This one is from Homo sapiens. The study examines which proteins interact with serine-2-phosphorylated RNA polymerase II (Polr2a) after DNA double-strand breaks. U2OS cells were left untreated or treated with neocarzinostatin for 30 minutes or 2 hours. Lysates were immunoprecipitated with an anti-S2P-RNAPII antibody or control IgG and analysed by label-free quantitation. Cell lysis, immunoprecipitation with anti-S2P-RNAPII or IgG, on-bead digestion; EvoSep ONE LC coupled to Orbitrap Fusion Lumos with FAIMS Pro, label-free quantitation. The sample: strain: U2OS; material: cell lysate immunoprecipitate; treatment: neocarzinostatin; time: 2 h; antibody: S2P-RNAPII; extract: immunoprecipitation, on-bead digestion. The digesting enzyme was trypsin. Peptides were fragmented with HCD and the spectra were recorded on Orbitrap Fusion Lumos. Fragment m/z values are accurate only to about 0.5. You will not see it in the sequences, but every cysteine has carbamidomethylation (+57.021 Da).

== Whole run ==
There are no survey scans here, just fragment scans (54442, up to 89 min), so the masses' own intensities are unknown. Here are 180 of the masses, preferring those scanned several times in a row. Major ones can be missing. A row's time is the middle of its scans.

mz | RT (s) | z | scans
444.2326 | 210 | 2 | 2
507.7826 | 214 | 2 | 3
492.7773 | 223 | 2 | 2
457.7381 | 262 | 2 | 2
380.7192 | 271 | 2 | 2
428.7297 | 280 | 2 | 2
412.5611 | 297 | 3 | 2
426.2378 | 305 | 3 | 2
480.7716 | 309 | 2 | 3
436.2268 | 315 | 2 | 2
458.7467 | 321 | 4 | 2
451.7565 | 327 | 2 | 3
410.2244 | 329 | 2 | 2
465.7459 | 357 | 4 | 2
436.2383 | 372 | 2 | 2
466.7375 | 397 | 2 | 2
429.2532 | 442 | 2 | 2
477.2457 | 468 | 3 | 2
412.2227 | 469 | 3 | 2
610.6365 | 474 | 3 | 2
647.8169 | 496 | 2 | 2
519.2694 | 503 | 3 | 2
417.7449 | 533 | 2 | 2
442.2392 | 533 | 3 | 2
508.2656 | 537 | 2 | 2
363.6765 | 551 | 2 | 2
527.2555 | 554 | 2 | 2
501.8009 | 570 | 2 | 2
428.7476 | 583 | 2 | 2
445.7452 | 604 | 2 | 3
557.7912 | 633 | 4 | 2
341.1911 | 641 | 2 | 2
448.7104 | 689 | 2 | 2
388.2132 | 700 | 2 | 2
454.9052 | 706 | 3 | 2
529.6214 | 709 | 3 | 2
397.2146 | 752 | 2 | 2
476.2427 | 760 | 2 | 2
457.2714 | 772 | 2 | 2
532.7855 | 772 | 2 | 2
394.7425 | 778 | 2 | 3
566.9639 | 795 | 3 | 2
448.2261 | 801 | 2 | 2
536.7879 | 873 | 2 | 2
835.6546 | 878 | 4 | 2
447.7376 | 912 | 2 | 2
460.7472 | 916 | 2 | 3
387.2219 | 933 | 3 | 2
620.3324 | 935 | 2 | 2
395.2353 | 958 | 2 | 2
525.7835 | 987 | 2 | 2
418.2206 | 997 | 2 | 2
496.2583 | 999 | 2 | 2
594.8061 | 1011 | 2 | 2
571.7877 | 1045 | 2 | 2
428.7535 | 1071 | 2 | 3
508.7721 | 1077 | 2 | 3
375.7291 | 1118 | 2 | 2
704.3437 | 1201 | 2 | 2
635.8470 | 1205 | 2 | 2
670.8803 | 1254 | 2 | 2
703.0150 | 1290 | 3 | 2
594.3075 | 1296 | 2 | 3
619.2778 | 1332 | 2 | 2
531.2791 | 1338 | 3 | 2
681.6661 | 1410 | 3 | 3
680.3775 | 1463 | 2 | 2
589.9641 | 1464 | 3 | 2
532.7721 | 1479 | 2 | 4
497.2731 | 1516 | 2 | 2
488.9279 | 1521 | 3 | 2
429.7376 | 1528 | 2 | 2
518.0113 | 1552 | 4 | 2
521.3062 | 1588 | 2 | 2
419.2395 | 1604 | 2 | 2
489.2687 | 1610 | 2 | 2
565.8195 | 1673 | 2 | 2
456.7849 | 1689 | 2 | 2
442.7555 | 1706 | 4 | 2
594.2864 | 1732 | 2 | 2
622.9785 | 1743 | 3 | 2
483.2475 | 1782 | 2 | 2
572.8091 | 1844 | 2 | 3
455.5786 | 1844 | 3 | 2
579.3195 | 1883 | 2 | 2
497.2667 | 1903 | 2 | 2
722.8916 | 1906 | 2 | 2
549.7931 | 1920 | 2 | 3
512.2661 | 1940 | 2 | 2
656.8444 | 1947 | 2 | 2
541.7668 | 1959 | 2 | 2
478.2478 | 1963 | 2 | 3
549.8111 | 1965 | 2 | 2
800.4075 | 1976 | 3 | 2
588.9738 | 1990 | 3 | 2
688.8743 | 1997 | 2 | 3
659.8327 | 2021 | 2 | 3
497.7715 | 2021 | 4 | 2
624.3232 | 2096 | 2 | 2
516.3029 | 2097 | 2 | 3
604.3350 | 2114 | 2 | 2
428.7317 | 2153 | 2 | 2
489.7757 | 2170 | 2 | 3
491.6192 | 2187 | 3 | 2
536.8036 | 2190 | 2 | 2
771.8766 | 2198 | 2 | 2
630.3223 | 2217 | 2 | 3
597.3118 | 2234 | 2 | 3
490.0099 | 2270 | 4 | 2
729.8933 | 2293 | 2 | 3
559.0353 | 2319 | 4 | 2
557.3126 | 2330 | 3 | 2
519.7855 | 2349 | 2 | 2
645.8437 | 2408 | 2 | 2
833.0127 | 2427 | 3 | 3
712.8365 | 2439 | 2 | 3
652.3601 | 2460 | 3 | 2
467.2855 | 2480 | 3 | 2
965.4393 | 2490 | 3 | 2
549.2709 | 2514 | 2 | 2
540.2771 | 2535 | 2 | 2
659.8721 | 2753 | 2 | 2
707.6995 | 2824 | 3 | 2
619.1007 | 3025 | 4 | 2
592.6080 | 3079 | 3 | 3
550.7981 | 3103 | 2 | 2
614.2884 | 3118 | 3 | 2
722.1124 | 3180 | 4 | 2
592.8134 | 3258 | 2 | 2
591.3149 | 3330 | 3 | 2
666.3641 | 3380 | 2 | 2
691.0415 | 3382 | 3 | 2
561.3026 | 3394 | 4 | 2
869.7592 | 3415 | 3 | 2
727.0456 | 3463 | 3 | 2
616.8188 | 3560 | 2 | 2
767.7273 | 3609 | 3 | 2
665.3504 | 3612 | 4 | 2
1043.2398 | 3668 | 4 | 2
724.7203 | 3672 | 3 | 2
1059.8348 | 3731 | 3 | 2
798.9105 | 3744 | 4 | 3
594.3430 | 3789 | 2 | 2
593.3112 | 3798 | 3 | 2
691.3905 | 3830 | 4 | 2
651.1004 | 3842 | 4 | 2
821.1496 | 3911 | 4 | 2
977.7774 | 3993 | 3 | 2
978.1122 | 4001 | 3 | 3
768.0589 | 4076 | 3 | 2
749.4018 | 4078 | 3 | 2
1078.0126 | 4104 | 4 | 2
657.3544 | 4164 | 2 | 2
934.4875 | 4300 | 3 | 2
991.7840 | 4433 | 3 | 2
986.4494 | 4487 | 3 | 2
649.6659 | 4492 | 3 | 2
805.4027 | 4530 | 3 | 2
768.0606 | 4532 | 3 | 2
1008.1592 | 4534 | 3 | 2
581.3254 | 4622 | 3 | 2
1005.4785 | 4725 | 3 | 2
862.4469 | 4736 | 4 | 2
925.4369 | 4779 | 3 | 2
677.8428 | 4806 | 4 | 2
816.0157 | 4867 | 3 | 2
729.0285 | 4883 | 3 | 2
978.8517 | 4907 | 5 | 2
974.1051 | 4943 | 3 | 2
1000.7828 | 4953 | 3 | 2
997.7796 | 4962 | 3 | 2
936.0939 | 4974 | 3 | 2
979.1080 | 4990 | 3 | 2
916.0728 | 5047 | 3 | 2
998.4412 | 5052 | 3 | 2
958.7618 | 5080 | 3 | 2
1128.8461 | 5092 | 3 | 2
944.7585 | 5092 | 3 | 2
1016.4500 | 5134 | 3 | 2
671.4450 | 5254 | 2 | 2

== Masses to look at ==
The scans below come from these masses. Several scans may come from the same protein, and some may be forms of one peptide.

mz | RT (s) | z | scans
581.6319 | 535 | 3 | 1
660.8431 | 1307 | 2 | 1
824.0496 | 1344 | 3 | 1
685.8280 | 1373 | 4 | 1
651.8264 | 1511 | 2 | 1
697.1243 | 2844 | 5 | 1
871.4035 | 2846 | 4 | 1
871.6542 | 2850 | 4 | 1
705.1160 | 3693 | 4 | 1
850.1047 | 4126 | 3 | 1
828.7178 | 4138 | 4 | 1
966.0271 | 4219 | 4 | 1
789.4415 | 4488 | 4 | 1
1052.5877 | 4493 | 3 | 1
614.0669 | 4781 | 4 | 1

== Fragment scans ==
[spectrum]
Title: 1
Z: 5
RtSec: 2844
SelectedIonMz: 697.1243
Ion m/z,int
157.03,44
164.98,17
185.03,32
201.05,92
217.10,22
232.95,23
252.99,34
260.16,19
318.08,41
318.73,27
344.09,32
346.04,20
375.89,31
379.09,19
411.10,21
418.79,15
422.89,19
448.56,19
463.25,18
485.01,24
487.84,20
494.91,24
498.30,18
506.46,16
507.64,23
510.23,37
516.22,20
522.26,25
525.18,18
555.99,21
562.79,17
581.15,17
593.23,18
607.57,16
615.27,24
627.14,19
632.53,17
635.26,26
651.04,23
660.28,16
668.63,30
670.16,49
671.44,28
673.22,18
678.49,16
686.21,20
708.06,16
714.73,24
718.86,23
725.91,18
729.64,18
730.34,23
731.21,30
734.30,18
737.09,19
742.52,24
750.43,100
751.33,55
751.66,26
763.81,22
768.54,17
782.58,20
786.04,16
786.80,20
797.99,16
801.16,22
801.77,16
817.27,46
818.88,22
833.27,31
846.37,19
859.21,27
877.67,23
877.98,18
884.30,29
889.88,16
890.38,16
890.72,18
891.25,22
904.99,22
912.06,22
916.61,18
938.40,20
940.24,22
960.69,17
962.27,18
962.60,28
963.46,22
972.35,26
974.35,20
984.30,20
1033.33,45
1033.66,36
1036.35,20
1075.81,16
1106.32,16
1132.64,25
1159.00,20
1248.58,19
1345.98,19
Candidates, best first:
1. DLLRHDPDLHMHQGYDKYDVSEFCSYIK (99%)
Source protein: Cell division cycle-associated protein 2 (CDCA2, Q69YH5)
Ions assigned:
- 201.05: a(2)
- 260.16: y(2)
- 318.08: b(5)++
- 375.89: b(6)++
- 498.30: b(4)
- 510.23: y(4)
- 635.26: b(5)
- 670.16: y(5)
- 750.43: b(6)
- 751.33: b(6) M+1
- 817.27: y(6)
- 833.27: b(14)++
- 962.27: b(8)
- 972.35: b(16)++
- 1033.33: y(8)
- 1036.35: b(17)++
- 1132.64: y(9)

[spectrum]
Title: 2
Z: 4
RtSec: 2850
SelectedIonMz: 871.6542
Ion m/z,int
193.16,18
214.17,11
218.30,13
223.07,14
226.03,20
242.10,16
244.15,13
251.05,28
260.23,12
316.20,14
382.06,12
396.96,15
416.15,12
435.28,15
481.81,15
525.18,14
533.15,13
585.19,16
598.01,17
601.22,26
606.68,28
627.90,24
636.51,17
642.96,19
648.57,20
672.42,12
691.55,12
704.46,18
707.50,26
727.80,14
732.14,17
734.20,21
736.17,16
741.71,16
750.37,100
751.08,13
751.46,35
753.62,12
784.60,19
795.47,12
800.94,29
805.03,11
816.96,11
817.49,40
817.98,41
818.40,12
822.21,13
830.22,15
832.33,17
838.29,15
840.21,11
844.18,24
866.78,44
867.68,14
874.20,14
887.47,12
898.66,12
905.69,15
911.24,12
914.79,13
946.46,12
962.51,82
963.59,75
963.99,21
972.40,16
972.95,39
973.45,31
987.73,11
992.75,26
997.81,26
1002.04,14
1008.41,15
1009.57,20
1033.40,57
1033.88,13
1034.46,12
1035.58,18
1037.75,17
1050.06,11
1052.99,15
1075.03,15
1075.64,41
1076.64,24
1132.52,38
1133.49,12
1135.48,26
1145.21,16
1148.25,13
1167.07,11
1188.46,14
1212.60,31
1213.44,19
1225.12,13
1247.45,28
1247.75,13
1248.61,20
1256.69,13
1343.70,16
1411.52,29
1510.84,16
Candidates, best first:
1. DLLRHDPDLHMHQGYDKYDVSEFCSYIK picked at isotope +2 (99%)
Source protein: Cell division cycle-associated protein 2 (CDCA2, Q69YH5)
Ions assigned:
- 260.23: y(2)
- 481.81: b(8)++
- 672.42: b(11)++
- 750.37: b(6)
- 805.03: b(13)++
- 817.49: y(6)
- 866.78: parent-H2O++++
- 946.46: y(7)
- 962.51: b(8)
- 972.40: b(16)++
- 1033.40: y(8)
- 1075.64: b(9)
- 1076.64: b(9) M+1
- 1132.52: y(9)
- 1133.49: y(9) M+1
- 1135.48: y(18)++
- 1212.60: b(10)
- 1213.44: b(10) M+1
- 1225.12: b(20)++
- 1247.45: y(10)
- 1343.70: b(11)

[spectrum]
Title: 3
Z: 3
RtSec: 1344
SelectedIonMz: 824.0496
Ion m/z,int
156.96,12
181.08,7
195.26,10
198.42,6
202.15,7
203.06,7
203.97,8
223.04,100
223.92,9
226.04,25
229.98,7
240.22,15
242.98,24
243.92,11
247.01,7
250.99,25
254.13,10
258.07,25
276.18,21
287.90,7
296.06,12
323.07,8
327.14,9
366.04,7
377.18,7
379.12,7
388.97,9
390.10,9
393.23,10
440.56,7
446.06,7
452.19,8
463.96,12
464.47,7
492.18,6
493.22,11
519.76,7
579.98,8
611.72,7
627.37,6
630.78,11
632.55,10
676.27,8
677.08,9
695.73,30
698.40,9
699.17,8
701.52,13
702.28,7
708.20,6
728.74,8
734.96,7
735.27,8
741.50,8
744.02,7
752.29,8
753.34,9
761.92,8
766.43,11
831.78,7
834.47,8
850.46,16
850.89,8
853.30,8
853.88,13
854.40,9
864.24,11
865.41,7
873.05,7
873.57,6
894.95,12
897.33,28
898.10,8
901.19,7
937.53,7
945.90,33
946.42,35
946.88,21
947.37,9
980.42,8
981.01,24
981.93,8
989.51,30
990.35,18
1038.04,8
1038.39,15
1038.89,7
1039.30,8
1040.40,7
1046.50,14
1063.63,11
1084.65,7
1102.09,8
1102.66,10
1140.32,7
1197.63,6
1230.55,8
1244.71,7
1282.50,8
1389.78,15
Candidates, best first:
1. SYQNSPSSDDGIRPLPEYSTEK (99%)
Source protein: Mediator of RNA polymerase II transcription subunit 1 (MED1, Q15648)
Ions assigned:
- 223.04: a(2)
- 250.99: b(2)
- 258.07: y(2)-H2O
- 276.18: y(2)
- 377.18: y(3)
- 379.12: b(3)
- 493.22: b(4)
- 627.37: y(5)
- 698.40: y(19)+++
- 853.30: y(7)
- 853.88: y(15)++
- 897.33: y(16)++
- 946.42: y(17)++
- 989.51: y(18)++
- 1046.50: y(19)++ or y(9)-NH3
- 1063.63: y(9)
- 1389.78: y(12)

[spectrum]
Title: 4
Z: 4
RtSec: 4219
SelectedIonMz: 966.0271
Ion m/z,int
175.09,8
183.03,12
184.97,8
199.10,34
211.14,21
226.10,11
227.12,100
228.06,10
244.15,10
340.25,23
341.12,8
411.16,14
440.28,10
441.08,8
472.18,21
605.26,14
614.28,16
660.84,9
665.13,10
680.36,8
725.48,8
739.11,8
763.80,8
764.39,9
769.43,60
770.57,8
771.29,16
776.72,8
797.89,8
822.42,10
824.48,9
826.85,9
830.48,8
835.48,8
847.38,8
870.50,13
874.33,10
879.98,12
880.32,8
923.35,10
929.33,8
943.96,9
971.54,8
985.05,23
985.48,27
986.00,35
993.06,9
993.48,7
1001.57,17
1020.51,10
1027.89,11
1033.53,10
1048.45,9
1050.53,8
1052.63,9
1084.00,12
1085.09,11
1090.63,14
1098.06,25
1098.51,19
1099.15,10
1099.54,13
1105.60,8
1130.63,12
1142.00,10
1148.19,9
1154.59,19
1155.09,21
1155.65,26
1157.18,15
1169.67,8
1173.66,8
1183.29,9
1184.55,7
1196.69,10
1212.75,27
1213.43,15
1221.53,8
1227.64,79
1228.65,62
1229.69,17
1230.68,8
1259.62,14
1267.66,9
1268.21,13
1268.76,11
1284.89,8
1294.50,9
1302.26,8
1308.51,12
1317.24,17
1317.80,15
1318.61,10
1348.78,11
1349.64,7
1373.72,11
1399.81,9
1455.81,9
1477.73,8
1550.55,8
Candidates, best first:
1. SLYGERDIASKKPLLSPIPELPEVPEMTPSIPSIR picked at isotope +1 (99%)
Source protein: Cell division cycle-associated protein 2 (CDCA2, Q69YH5)
Ions assigned:
- 175.09: y(1)
- 411.16: b(7)++
- 472.18: y(4)
- 769.43: y(7)
- 770.57: y(7) M+1
- 870.50: y(8)
- 879.98: b(16)++
- 985.05: b(18)++
- 1001.57: y(9)
- 1033.53: b(19)++
- 1098.06: b(20)++
- 1130.63: y(10)
- 1155.09: b(21)++
- 1227.64: y(11)
- 1228.65: y(11) M+1
- 1267.66: b(23)++
- 1317.24: b(24)++
- 1348.78: b(12)
- 1349.64: b(12) M+1
- 1455.81: y(13)

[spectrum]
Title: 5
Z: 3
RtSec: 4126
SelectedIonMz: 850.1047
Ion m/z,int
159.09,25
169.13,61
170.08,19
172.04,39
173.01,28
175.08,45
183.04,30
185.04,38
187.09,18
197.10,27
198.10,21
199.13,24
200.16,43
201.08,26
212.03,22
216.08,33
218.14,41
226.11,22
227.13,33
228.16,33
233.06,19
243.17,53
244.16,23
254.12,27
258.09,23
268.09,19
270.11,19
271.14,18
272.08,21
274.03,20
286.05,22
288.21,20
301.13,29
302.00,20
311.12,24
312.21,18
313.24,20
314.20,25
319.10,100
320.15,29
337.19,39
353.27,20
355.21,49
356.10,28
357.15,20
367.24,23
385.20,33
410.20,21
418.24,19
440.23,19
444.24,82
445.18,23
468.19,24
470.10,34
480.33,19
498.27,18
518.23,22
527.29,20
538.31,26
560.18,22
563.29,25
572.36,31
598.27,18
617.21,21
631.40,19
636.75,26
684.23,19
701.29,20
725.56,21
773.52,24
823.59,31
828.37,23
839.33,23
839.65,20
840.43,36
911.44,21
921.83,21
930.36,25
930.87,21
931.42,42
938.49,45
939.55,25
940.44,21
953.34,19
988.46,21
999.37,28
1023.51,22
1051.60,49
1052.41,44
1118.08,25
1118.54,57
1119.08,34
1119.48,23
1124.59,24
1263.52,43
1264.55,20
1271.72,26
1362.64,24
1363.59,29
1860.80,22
Candidates, best first:
1. TPSSASTVSVGSSETRGERVIDAVR (35%)
2. LQVWDTAGQERFKTITTAYYR picked at isotope +1 (25%)
3. none of these (40%)
Ions assigned, taking the likeliest candidate:
- 175.08: y(1)
- 199.13: b(2)
- 258.09: a(3)
- 268.09: b(3)-H2O
- 274.03: y(2)
- 286.05: b(3)
- 355.21: b(4)-H2O
- 444.24: b(5)
- 445.18: b(5) M+1
- 701.29: y(12)++
- 828.37: y(7)
- 988.46: b(20)++
- 1271.72: y(11)

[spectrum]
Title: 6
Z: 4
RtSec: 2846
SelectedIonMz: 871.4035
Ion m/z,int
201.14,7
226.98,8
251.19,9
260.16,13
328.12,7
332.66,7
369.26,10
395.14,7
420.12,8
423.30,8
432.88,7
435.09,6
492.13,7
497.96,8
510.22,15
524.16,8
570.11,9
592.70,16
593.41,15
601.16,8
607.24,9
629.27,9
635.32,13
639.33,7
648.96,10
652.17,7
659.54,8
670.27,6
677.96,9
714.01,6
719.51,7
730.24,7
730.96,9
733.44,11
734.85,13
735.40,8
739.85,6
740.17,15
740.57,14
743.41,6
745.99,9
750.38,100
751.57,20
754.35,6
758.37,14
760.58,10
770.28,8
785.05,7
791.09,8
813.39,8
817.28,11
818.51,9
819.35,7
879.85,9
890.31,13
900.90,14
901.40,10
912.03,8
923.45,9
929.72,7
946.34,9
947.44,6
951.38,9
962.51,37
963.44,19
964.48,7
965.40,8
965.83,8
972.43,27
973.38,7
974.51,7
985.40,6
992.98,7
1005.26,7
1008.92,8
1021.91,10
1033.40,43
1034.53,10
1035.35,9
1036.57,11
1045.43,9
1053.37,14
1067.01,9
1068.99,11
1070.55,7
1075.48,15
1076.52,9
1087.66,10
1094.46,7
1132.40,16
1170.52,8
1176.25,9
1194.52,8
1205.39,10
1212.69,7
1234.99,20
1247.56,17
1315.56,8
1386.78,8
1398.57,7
Candidates, best first:
1. DLLRHDPDLHMHQGYDKYDVSEFCSYIK picked at isotope +1 (99%)
Source protein: Cell division cycle-associated protein 2 (CDCA2, Q69YH5)
Ions assigned:
- 201.14: a(2)
- 260.16: y(2)
- 423.30: y(3)
- 492.13: y(4)-H2O
- 510.22: y(4)
- 607.24: b(10)++ or a(5)
- 635.32: b(5)
- 652.17: y(5)-H2O
- 670.27: y(5)
- 750.38: b(6)
- 751.57: b(6) M+1
- 817.28: y(6)
- 946.34: y(7)
- 947.44: y(7) M+1
- 962.51: b(8)
- 963.44: b(8) M+1
- 972.43: b(16)++
- 1033.40: y(8)
- 1034.53: y(8) M+1
- 1036.57: b(17)++
- 1075.48: b(9)
- 1076.52: b(9) M+1
- 1132.40: y(9)
- 1194.52: b(10)-H2O
- 1212.69: b(10)
- 1247.56: y(10)
- 1315.56: a(11)

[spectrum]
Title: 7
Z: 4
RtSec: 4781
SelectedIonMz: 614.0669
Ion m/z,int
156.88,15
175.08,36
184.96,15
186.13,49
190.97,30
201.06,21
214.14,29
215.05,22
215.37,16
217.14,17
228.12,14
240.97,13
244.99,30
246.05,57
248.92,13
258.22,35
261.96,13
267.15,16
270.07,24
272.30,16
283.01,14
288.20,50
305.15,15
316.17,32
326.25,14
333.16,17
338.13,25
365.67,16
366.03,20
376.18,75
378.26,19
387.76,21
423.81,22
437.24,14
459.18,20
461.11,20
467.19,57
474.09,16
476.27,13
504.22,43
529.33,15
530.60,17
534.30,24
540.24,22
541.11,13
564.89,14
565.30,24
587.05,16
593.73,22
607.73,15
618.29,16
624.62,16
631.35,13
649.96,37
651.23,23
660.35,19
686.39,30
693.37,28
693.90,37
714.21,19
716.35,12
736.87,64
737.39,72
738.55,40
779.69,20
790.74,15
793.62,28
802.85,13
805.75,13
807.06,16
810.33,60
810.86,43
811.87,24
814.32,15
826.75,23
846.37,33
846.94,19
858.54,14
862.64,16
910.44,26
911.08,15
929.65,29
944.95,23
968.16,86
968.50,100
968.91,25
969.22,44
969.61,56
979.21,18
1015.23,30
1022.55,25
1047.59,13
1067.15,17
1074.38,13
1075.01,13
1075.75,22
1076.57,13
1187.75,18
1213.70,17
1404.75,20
Candidates, best first:
1. SSMNVDEAFSSLARDILLKSGGR (99%)
Source protein: Ras-related protein Rab-13 (RAB13, P51153)
Ions assigned:
- 175.08: y(1) or b(2)
- 214.14: y(2)-H2O
- 376.18: y(4)
- 504.22: y(5)
- 593.73: y(11)++
- 649.96: y(12)++
- 693.90: y(13)++
- 737.39: y(14)++
- 805.75: b(15)++
- 810.33: y(15)++
- 846.37: y(16)++
- 862.64: b(16)++
- 968.50: y(18)++

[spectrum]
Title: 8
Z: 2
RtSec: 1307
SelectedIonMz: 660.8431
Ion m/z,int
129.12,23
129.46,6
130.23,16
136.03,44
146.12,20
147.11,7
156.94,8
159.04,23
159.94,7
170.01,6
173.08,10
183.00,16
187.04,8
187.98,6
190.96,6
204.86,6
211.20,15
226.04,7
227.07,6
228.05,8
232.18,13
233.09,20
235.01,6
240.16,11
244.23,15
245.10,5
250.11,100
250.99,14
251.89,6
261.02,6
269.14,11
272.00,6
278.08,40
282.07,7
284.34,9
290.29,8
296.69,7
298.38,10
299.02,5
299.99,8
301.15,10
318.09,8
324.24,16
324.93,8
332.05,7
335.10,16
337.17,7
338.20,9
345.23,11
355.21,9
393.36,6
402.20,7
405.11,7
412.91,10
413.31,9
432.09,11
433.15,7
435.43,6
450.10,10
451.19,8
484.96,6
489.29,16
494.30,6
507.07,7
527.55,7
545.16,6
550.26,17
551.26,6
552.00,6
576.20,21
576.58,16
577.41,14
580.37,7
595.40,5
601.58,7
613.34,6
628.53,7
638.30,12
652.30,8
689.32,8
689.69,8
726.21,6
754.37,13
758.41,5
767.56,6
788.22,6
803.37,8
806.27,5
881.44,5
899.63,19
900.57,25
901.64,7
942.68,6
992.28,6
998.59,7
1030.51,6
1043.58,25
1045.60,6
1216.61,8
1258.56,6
Candidates, best first:
1. NYGSPLISGSTPK (99%)
Source protein: Mediator of RNA polymerase II transcription subunit 1 (MED1, Q15648)
Ions assigned:
- 129.12: y(1)-H2O
- 136.03: Y immonium
- 147.11: y(1)
- 244.23: y(2)
- 250.11: a(2)
- 261.02: b(2)-NH3
- 278.08: b(2)
- 318.09: b(3)-NH3
- 335.10: b(3)
- 345.23: y(3)
- 405.11: b(4)-NH3
- 489.29: y(5)
- 576.20: y(6)
- 689.32: y(7)
- 881.44: y(9)-H2O
- 899.63: y(9)
- 1043.58: y(11)

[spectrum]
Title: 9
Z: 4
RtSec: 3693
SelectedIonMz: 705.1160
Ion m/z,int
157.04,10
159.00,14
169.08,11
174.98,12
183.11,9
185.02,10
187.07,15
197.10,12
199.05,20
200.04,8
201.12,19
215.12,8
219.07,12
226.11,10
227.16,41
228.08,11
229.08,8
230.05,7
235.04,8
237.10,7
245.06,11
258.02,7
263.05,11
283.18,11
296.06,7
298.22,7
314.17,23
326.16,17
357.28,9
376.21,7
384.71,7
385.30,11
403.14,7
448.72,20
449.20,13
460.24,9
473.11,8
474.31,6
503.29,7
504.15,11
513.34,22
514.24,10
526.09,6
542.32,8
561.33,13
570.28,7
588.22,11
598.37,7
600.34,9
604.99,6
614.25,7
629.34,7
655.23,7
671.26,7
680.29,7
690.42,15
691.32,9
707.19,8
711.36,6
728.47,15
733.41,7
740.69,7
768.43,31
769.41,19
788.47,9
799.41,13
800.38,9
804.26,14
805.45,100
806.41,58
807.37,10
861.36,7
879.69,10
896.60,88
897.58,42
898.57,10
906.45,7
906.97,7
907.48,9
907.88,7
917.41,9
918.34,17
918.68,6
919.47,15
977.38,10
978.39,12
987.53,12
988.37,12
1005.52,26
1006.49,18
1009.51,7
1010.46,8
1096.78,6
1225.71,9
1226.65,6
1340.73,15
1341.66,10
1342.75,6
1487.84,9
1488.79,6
Candidates, best first:
1. RVTFGEDLSPEVFDESLPANTPLRK (99%)
Source protein: Cell division cycle-associated protein 2 (CDCA2, Q69YH5)
Ions assigned:
- 357.28: b(3)
- 403.14: b(7)++
- 460.24: b(8)++
- 503.29: b(9)++
- 513.34: y(4)
- 561.33: b(5)
- 690.42: b(6)
- 691.32: b(6) M+1
- 711.36: y(6)-NH3
- 728.47: y(6)
- 799.41: y(7)
- 800.38: y(7) M+1
- 805.45: b(7)
- 806.41: b(7) M+1
- 861.36: b(15)++
- 896.60: y(8)
- 897.58: y(8) M+1
- 907.48: y(16)++
- 918.34: b(8)
- 987.53: b(9)-H2O
- 1005.52: b(9)
- 1006.49: b(9) M+1
- 1010.46: b(18)++
- 1096.78: y(10)
- 1225.71: y(11)
- 1226.65: y(11) M+1
- 1340.73: y(12)
- 1341.66: y(12) M+1
- 1487.84: y(13)
- 1488.79: y(13) M+1

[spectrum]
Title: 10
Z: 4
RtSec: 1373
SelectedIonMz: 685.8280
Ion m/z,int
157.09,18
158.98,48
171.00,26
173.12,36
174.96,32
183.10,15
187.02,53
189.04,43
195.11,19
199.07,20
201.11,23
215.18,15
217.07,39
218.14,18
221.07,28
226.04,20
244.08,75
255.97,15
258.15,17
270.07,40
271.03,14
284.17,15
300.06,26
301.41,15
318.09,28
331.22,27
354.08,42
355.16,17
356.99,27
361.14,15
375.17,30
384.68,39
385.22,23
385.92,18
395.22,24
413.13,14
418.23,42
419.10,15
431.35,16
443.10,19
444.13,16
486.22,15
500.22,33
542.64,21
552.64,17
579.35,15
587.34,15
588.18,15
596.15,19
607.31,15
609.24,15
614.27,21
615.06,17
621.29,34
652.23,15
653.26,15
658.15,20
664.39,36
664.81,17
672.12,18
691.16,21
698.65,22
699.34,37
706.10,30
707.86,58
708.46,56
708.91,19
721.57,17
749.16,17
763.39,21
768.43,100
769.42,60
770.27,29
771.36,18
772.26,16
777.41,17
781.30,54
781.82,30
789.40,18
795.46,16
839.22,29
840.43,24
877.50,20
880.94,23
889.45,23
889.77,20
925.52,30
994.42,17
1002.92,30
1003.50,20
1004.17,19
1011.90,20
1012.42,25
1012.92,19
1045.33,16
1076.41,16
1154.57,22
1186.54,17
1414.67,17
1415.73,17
Candidates, best first:
1. SSISETLSGTDTFSSSNNHEKISSPK (99%)
Source protein: Cell division cycle-associated protein 2 (CDCA2, Q69YH5)
Ions assigned:
- 157.09: b(2)-H2O
- 174.96: b(2)
- 244.08: y(2)
- 331.22: y(3)
- 375.17: b(4)
- 418.23: y(4)
- 419.10: y(4) M+1
- 486.22: b(5)-H2O
- 707.86: y(13)++
- 777.41: a(8)
- 781.30: y(14)++
- 889.45: y(16)++
- 925.52: y(8)
- 1012.42: y(19)++
- 1414.67: y(13)
- 1415.73: y(13) M+1

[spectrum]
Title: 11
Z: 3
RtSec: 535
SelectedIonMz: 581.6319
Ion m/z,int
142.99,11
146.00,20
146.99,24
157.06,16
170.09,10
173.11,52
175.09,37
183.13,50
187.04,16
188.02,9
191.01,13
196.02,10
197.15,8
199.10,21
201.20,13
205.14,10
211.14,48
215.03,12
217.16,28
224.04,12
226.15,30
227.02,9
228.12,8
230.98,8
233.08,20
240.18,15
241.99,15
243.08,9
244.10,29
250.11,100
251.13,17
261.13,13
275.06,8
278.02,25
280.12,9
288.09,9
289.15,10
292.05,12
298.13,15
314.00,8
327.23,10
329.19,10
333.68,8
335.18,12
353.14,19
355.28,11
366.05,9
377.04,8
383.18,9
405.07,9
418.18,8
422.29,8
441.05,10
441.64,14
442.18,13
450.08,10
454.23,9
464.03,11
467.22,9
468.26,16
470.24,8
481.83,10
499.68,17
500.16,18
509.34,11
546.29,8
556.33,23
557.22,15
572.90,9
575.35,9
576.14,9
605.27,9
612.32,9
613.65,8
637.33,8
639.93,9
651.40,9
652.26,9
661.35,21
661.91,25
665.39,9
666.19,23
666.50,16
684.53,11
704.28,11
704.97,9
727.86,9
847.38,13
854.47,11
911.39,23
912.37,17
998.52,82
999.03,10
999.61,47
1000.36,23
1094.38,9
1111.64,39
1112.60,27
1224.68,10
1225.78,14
Relative to scan 8, the neutral mass is about 422.20 Da heavier. Recurring here: that scan's b(2) and b(3). Shifted by that mass: that scan's y(2) to 666.19 (y(5) here), y(5) to 911.39 (y(8) here), y(6) to 998.52 (y(9) here), y(7) to 1111.64 (y(10) here).
Candidates, best first:
1. NYGSPLISGSTPKHER (99%)
Source protein: Mediator of RNA polymerase II transcription subunit 1 (MED1, Q15648)
Ions assigned:
- 157.06: y(1)-H2O
- 175.09: y(1)
- 250.11: a(2)
- 278.02: b(2)
- 333.68: y(9)+++ or y(5)++
- 335.18: b(3)
- 405.07: b(4)-NH3
- 441.05: y(3)
- 499.68: y(9)++
- 556.33: y(10)++
- 661.35: y(12)++
- 666.19: y(5)
- 704.97: y(13)++
- 854.47: y(7)
- 911.39: y(8)
- 998.52: y(9)
- 1111.64: y(10)
- 1112.60: y(10) M+1
- 1224.68: y(11)

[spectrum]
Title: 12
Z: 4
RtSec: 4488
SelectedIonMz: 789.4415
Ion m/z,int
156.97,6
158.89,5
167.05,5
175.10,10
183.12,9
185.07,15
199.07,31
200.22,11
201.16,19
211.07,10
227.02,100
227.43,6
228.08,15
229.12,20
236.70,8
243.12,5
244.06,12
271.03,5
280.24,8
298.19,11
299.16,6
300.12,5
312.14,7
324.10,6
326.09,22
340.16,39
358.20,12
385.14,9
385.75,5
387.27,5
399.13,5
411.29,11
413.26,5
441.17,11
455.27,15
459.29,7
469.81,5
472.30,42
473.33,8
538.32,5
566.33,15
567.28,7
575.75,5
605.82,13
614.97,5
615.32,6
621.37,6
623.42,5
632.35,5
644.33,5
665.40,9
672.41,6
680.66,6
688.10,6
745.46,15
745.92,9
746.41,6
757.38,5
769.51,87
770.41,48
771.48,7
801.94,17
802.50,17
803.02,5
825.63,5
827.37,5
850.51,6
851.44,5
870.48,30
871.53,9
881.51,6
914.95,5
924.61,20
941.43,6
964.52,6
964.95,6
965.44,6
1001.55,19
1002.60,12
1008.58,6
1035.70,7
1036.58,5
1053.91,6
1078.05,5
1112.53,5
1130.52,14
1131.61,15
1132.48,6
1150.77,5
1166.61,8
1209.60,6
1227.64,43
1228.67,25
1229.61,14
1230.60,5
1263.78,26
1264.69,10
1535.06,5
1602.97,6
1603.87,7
Candidates, best first:
1. DIASKKPLLSPIPELPEVPEMTPSIPSIR (99%)
Source protein: Cell division cycle-associated protein 2 (CDCA2, Q69YH5)
Ions assigned:
- 175.10: y(1)
- 201.16: a(2)
- 211.07: b(2)-H2O
- 229.12: b(2)
- 236.70: y(4)++
- 358.20: y(3)-NH3
- 385.14: y(7)++
- 387.27: b(4)
- 455.27: y(4)-NH3
- 472.30: y(4)
- 473.33: y(4) M+1
- 632.35: b(12)++
- 672.41: y(6)
- 745.46: b(14)++
- 769.51: y(7)
- 770.41: y(7) M+1
- 801.94: b(15)++
- 850.51: b(16)++
- 870.48: y(8)
- 871.53: y(8) M+1
- 914.95: b(17)++
- 964.52: b(18)++
- 1001.55: y(9)
- 1002.60: y(9) M+1
- 1035.70: b(10)-H2O
- 1112.53: y(10)-H2O
- 1130.52: y(10)
- 1150.77: b(11)
- 1209.60: y(11)-H2O
- 1227.64: y(11)
- 1228.67: y(11) M+1
- 1263.78: b(12)
- 1264.69: b(12) M+1
- 1602.97: b(15)
- 1603.87: b(15) M+1

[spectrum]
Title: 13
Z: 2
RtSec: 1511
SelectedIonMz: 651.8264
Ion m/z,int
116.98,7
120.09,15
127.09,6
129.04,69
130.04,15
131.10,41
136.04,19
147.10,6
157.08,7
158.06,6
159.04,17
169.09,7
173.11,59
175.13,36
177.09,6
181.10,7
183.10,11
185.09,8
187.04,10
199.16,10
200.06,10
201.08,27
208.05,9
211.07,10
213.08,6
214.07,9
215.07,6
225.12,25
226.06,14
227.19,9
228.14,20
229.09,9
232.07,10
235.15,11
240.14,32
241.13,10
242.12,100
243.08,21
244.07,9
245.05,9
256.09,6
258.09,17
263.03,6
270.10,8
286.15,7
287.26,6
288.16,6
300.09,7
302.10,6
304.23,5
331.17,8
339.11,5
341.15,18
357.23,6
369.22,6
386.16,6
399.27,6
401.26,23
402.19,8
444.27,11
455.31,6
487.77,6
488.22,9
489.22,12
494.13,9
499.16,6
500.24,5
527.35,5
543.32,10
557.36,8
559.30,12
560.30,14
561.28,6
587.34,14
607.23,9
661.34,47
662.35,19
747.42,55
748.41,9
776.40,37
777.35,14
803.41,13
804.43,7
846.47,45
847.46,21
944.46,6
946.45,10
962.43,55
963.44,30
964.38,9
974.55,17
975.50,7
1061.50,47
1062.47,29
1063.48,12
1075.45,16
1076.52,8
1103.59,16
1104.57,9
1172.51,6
Candidates, best first:
1. LQVWDTAGQER (99%)
Source protein: Ras-related protein Rab-13 (RAB13, P51153)
Ions assigned:
- 157.08: y(1)-H2O
- 159.04: W immonium
- 175.13: y(1)
- 214.07: a(2)
- 225.12: b(2)-NH3
- 242.12: b(2)
- 286.15: y(2)-H2O
- 304.23: y(2)
- 331.17: y(6)++
- 341.15: b(3)
- 489.22: y(4)
- 527.35: b(4)
- 560.30: y(5)
- 561.28: y(5) M+1
- 661.34: y(6)
- 662.35: y(6) M+1
- 776.40: y(7)
- 777.35: y(7) M+1
- 944.46: y(8)-H2O
- 962.43: y(8)
- 963.44: y(8) M+1
- 1061.50: y(9)
- 1062.47: y(9) M+1
- 1172.51: y(10)-NH3

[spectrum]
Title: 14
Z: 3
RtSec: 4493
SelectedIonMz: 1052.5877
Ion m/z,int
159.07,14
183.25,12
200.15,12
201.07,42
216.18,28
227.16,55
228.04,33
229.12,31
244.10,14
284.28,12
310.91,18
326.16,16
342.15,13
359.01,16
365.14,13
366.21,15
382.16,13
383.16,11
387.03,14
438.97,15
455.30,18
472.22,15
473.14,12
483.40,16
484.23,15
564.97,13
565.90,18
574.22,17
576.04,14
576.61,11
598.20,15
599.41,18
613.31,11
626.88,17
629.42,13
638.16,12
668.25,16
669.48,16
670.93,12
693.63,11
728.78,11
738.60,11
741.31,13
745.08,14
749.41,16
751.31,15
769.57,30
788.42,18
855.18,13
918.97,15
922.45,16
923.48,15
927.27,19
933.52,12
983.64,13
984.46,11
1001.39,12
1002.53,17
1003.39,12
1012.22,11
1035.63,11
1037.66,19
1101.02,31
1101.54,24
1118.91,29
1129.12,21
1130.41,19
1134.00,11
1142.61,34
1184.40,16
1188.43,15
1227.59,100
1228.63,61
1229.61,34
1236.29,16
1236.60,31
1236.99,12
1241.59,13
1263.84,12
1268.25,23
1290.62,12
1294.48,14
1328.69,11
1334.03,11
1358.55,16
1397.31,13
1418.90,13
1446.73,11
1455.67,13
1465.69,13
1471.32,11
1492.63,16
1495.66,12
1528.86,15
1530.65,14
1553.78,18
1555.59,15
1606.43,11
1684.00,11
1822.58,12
Candidates, best first:
1. DIASKKPLLSPIPELPEVPEMTPSIPSIR picked at isotope +1 (85%)
2. none of these (15%)
Source protein: Cell division cycle-associated protein 2 (CDCA2, Q69YH5)
Ions assigned:
- 201.07: a(2)
- 387.03: b(4)
- 455.30: y(4)-NH3
- 472.22: y(4)
- 565.90: y(10)++
- 576.04: b(11)++
- 769.57: y(7)
- 1001.39: y(9)
- 1035.63: b(10)-H2O
- 1130.41: y(10)
- 1227.59: y(11)
- 1228.63: y(11) M+1
- 1263.84: b(12)
- 1455.67: y(13)

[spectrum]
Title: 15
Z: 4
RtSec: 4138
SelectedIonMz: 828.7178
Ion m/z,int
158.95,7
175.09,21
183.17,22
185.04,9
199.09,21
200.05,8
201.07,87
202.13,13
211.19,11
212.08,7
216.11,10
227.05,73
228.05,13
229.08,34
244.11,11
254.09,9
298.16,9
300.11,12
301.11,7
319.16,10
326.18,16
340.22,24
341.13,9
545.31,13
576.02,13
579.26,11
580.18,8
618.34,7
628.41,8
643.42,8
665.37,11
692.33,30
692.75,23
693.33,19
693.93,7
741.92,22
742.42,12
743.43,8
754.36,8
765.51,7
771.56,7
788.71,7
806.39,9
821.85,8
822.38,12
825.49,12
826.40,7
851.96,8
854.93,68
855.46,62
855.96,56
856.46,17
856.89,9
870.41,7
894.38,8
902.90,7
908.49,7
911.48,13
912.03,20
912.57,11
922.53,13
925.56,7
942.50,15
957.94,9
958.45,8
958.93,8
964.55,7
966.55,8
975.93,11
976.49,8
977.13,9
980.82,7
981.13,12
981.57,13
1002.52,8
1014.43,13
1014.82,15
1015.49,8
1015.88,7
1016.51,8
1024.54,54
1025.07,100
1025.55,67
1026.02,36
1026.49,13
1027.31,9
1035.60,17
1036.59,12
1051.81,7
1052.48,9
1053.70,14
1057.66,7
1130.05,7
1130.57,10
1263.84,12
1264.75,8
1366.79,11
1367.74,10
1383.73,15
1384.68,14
Candidates, best first:
1. DIASKKPLLSPIPELPEVPEMTPSIPSIRR picked at isotope +1 (99%)
Source protein: Cell division cycle-associated protein 2 (CDCA2, Q69YH5)
Ions assigned:
- 175.09: y(1)
- 201.07: a(2)
- 211.19: b(2)-H2O
- 229.08: b(2)
- 300.11: b(3)
- 576.02: b(11)++
- 579.26: y(10)++
- 628.41: y(5)
- 643.42: b(6)
- 692.33: y(12)++
- 741.92: y(13)++
- 806.39: y(14)++
- 854.93: y(15)++
- 908.49: y(8)-NH3
- 911.48: y(16)++
- 925.56: y(8)
- 964.55: b(18)++
- 966.55: b(9)
- 976.49: y(17)++
- 1024.54: y(18)++
- 1035.60: b(10)-H2O
- 1053.70: b(10)
- 1263.84: b(12)
- 1264.75: b(12) M+1
- 1366.79: y(12)-NH3
- 1367.74: y(12)-NH3 M+1
- 1383.73: y(12)
- 1384.68: y(12) M+1

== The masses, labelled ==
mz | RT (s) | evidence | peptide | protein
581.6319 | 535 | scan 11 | NYGSPLISGSTPKHER | MED1
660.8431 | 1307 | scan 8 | NYGSPLISGSTPK | MED1
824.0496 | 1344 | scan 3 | SYQNSPSSDDGIRPLPEYSTEK | MED1
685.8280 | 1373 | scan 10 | SSISETLSGTDTFSSSNNHEKISSPK | CDCA2
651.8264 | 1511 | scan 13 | LQVWDTAGQER | RAB13
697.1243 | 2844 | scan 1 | DLLRHDPDLHMHQGYDKYDVSEFCSYIK | CDCA2
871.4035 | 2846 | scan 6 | DLLRHDPDLHMHQGYDKYDVSEFCSYIK picked at isotope +1 | CDCA2
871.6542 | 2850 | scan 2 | DLLRHDPDLHMHQGYDKYDVSEFCSYIK picked at isotope +2 | CDCA2
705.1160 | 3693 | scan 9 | RVTFGEDLSPEVFDESLPANTPLRK | CDCA2
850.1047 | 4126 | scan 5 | TPSSASTVSVGSSETRGERVIDAVR (only a guess) | -
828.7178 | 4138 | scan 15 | DIASKKPLLSPIPELPEVPEMTPSIPSIRR picked at isotope +1 | CDCA2
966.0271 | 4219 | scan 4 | SLYGERDIASKKPLLSPIPELPEVPEMTPSIPSIR picked at isotope +1 | CDCA2
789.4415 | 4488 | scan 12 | DIASKKPLLSPIPELPEVPEMTPSIPSIR | CDCA2
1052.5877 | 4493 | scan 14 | DIASKKPLLSPIPELPEVPEMTPSIPSIR picked at isotope +1 | CDCA2
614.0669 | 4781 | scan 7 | SSMNVDEAFSSLARDILLKSGGR | RAB13

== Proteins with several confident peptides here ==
- Scans 1, 2, 4, 6, 9, 10, 12, 14 and 15: 6 peptides of Cell division cycle-associated protein 2 (CDCA2, Q69YH5). These scans cover residues 392-416, 474-499, 576-611 and 637-664 of its 1023 residues.
- Scans 3, 8 and 11: 3 peptides of Mediator of RNA polymerase II transcription subunit 1 (MED1, Q15648). These scans cover residues 1430-1445 and 1475-1496 of its 1581 residues.
- Scans 7 and 13: 2 peptides of Ras-related protein Rab-13 (RAB13, P51153). These scans cover residues 59-69 and 154-176 of its 203 residues.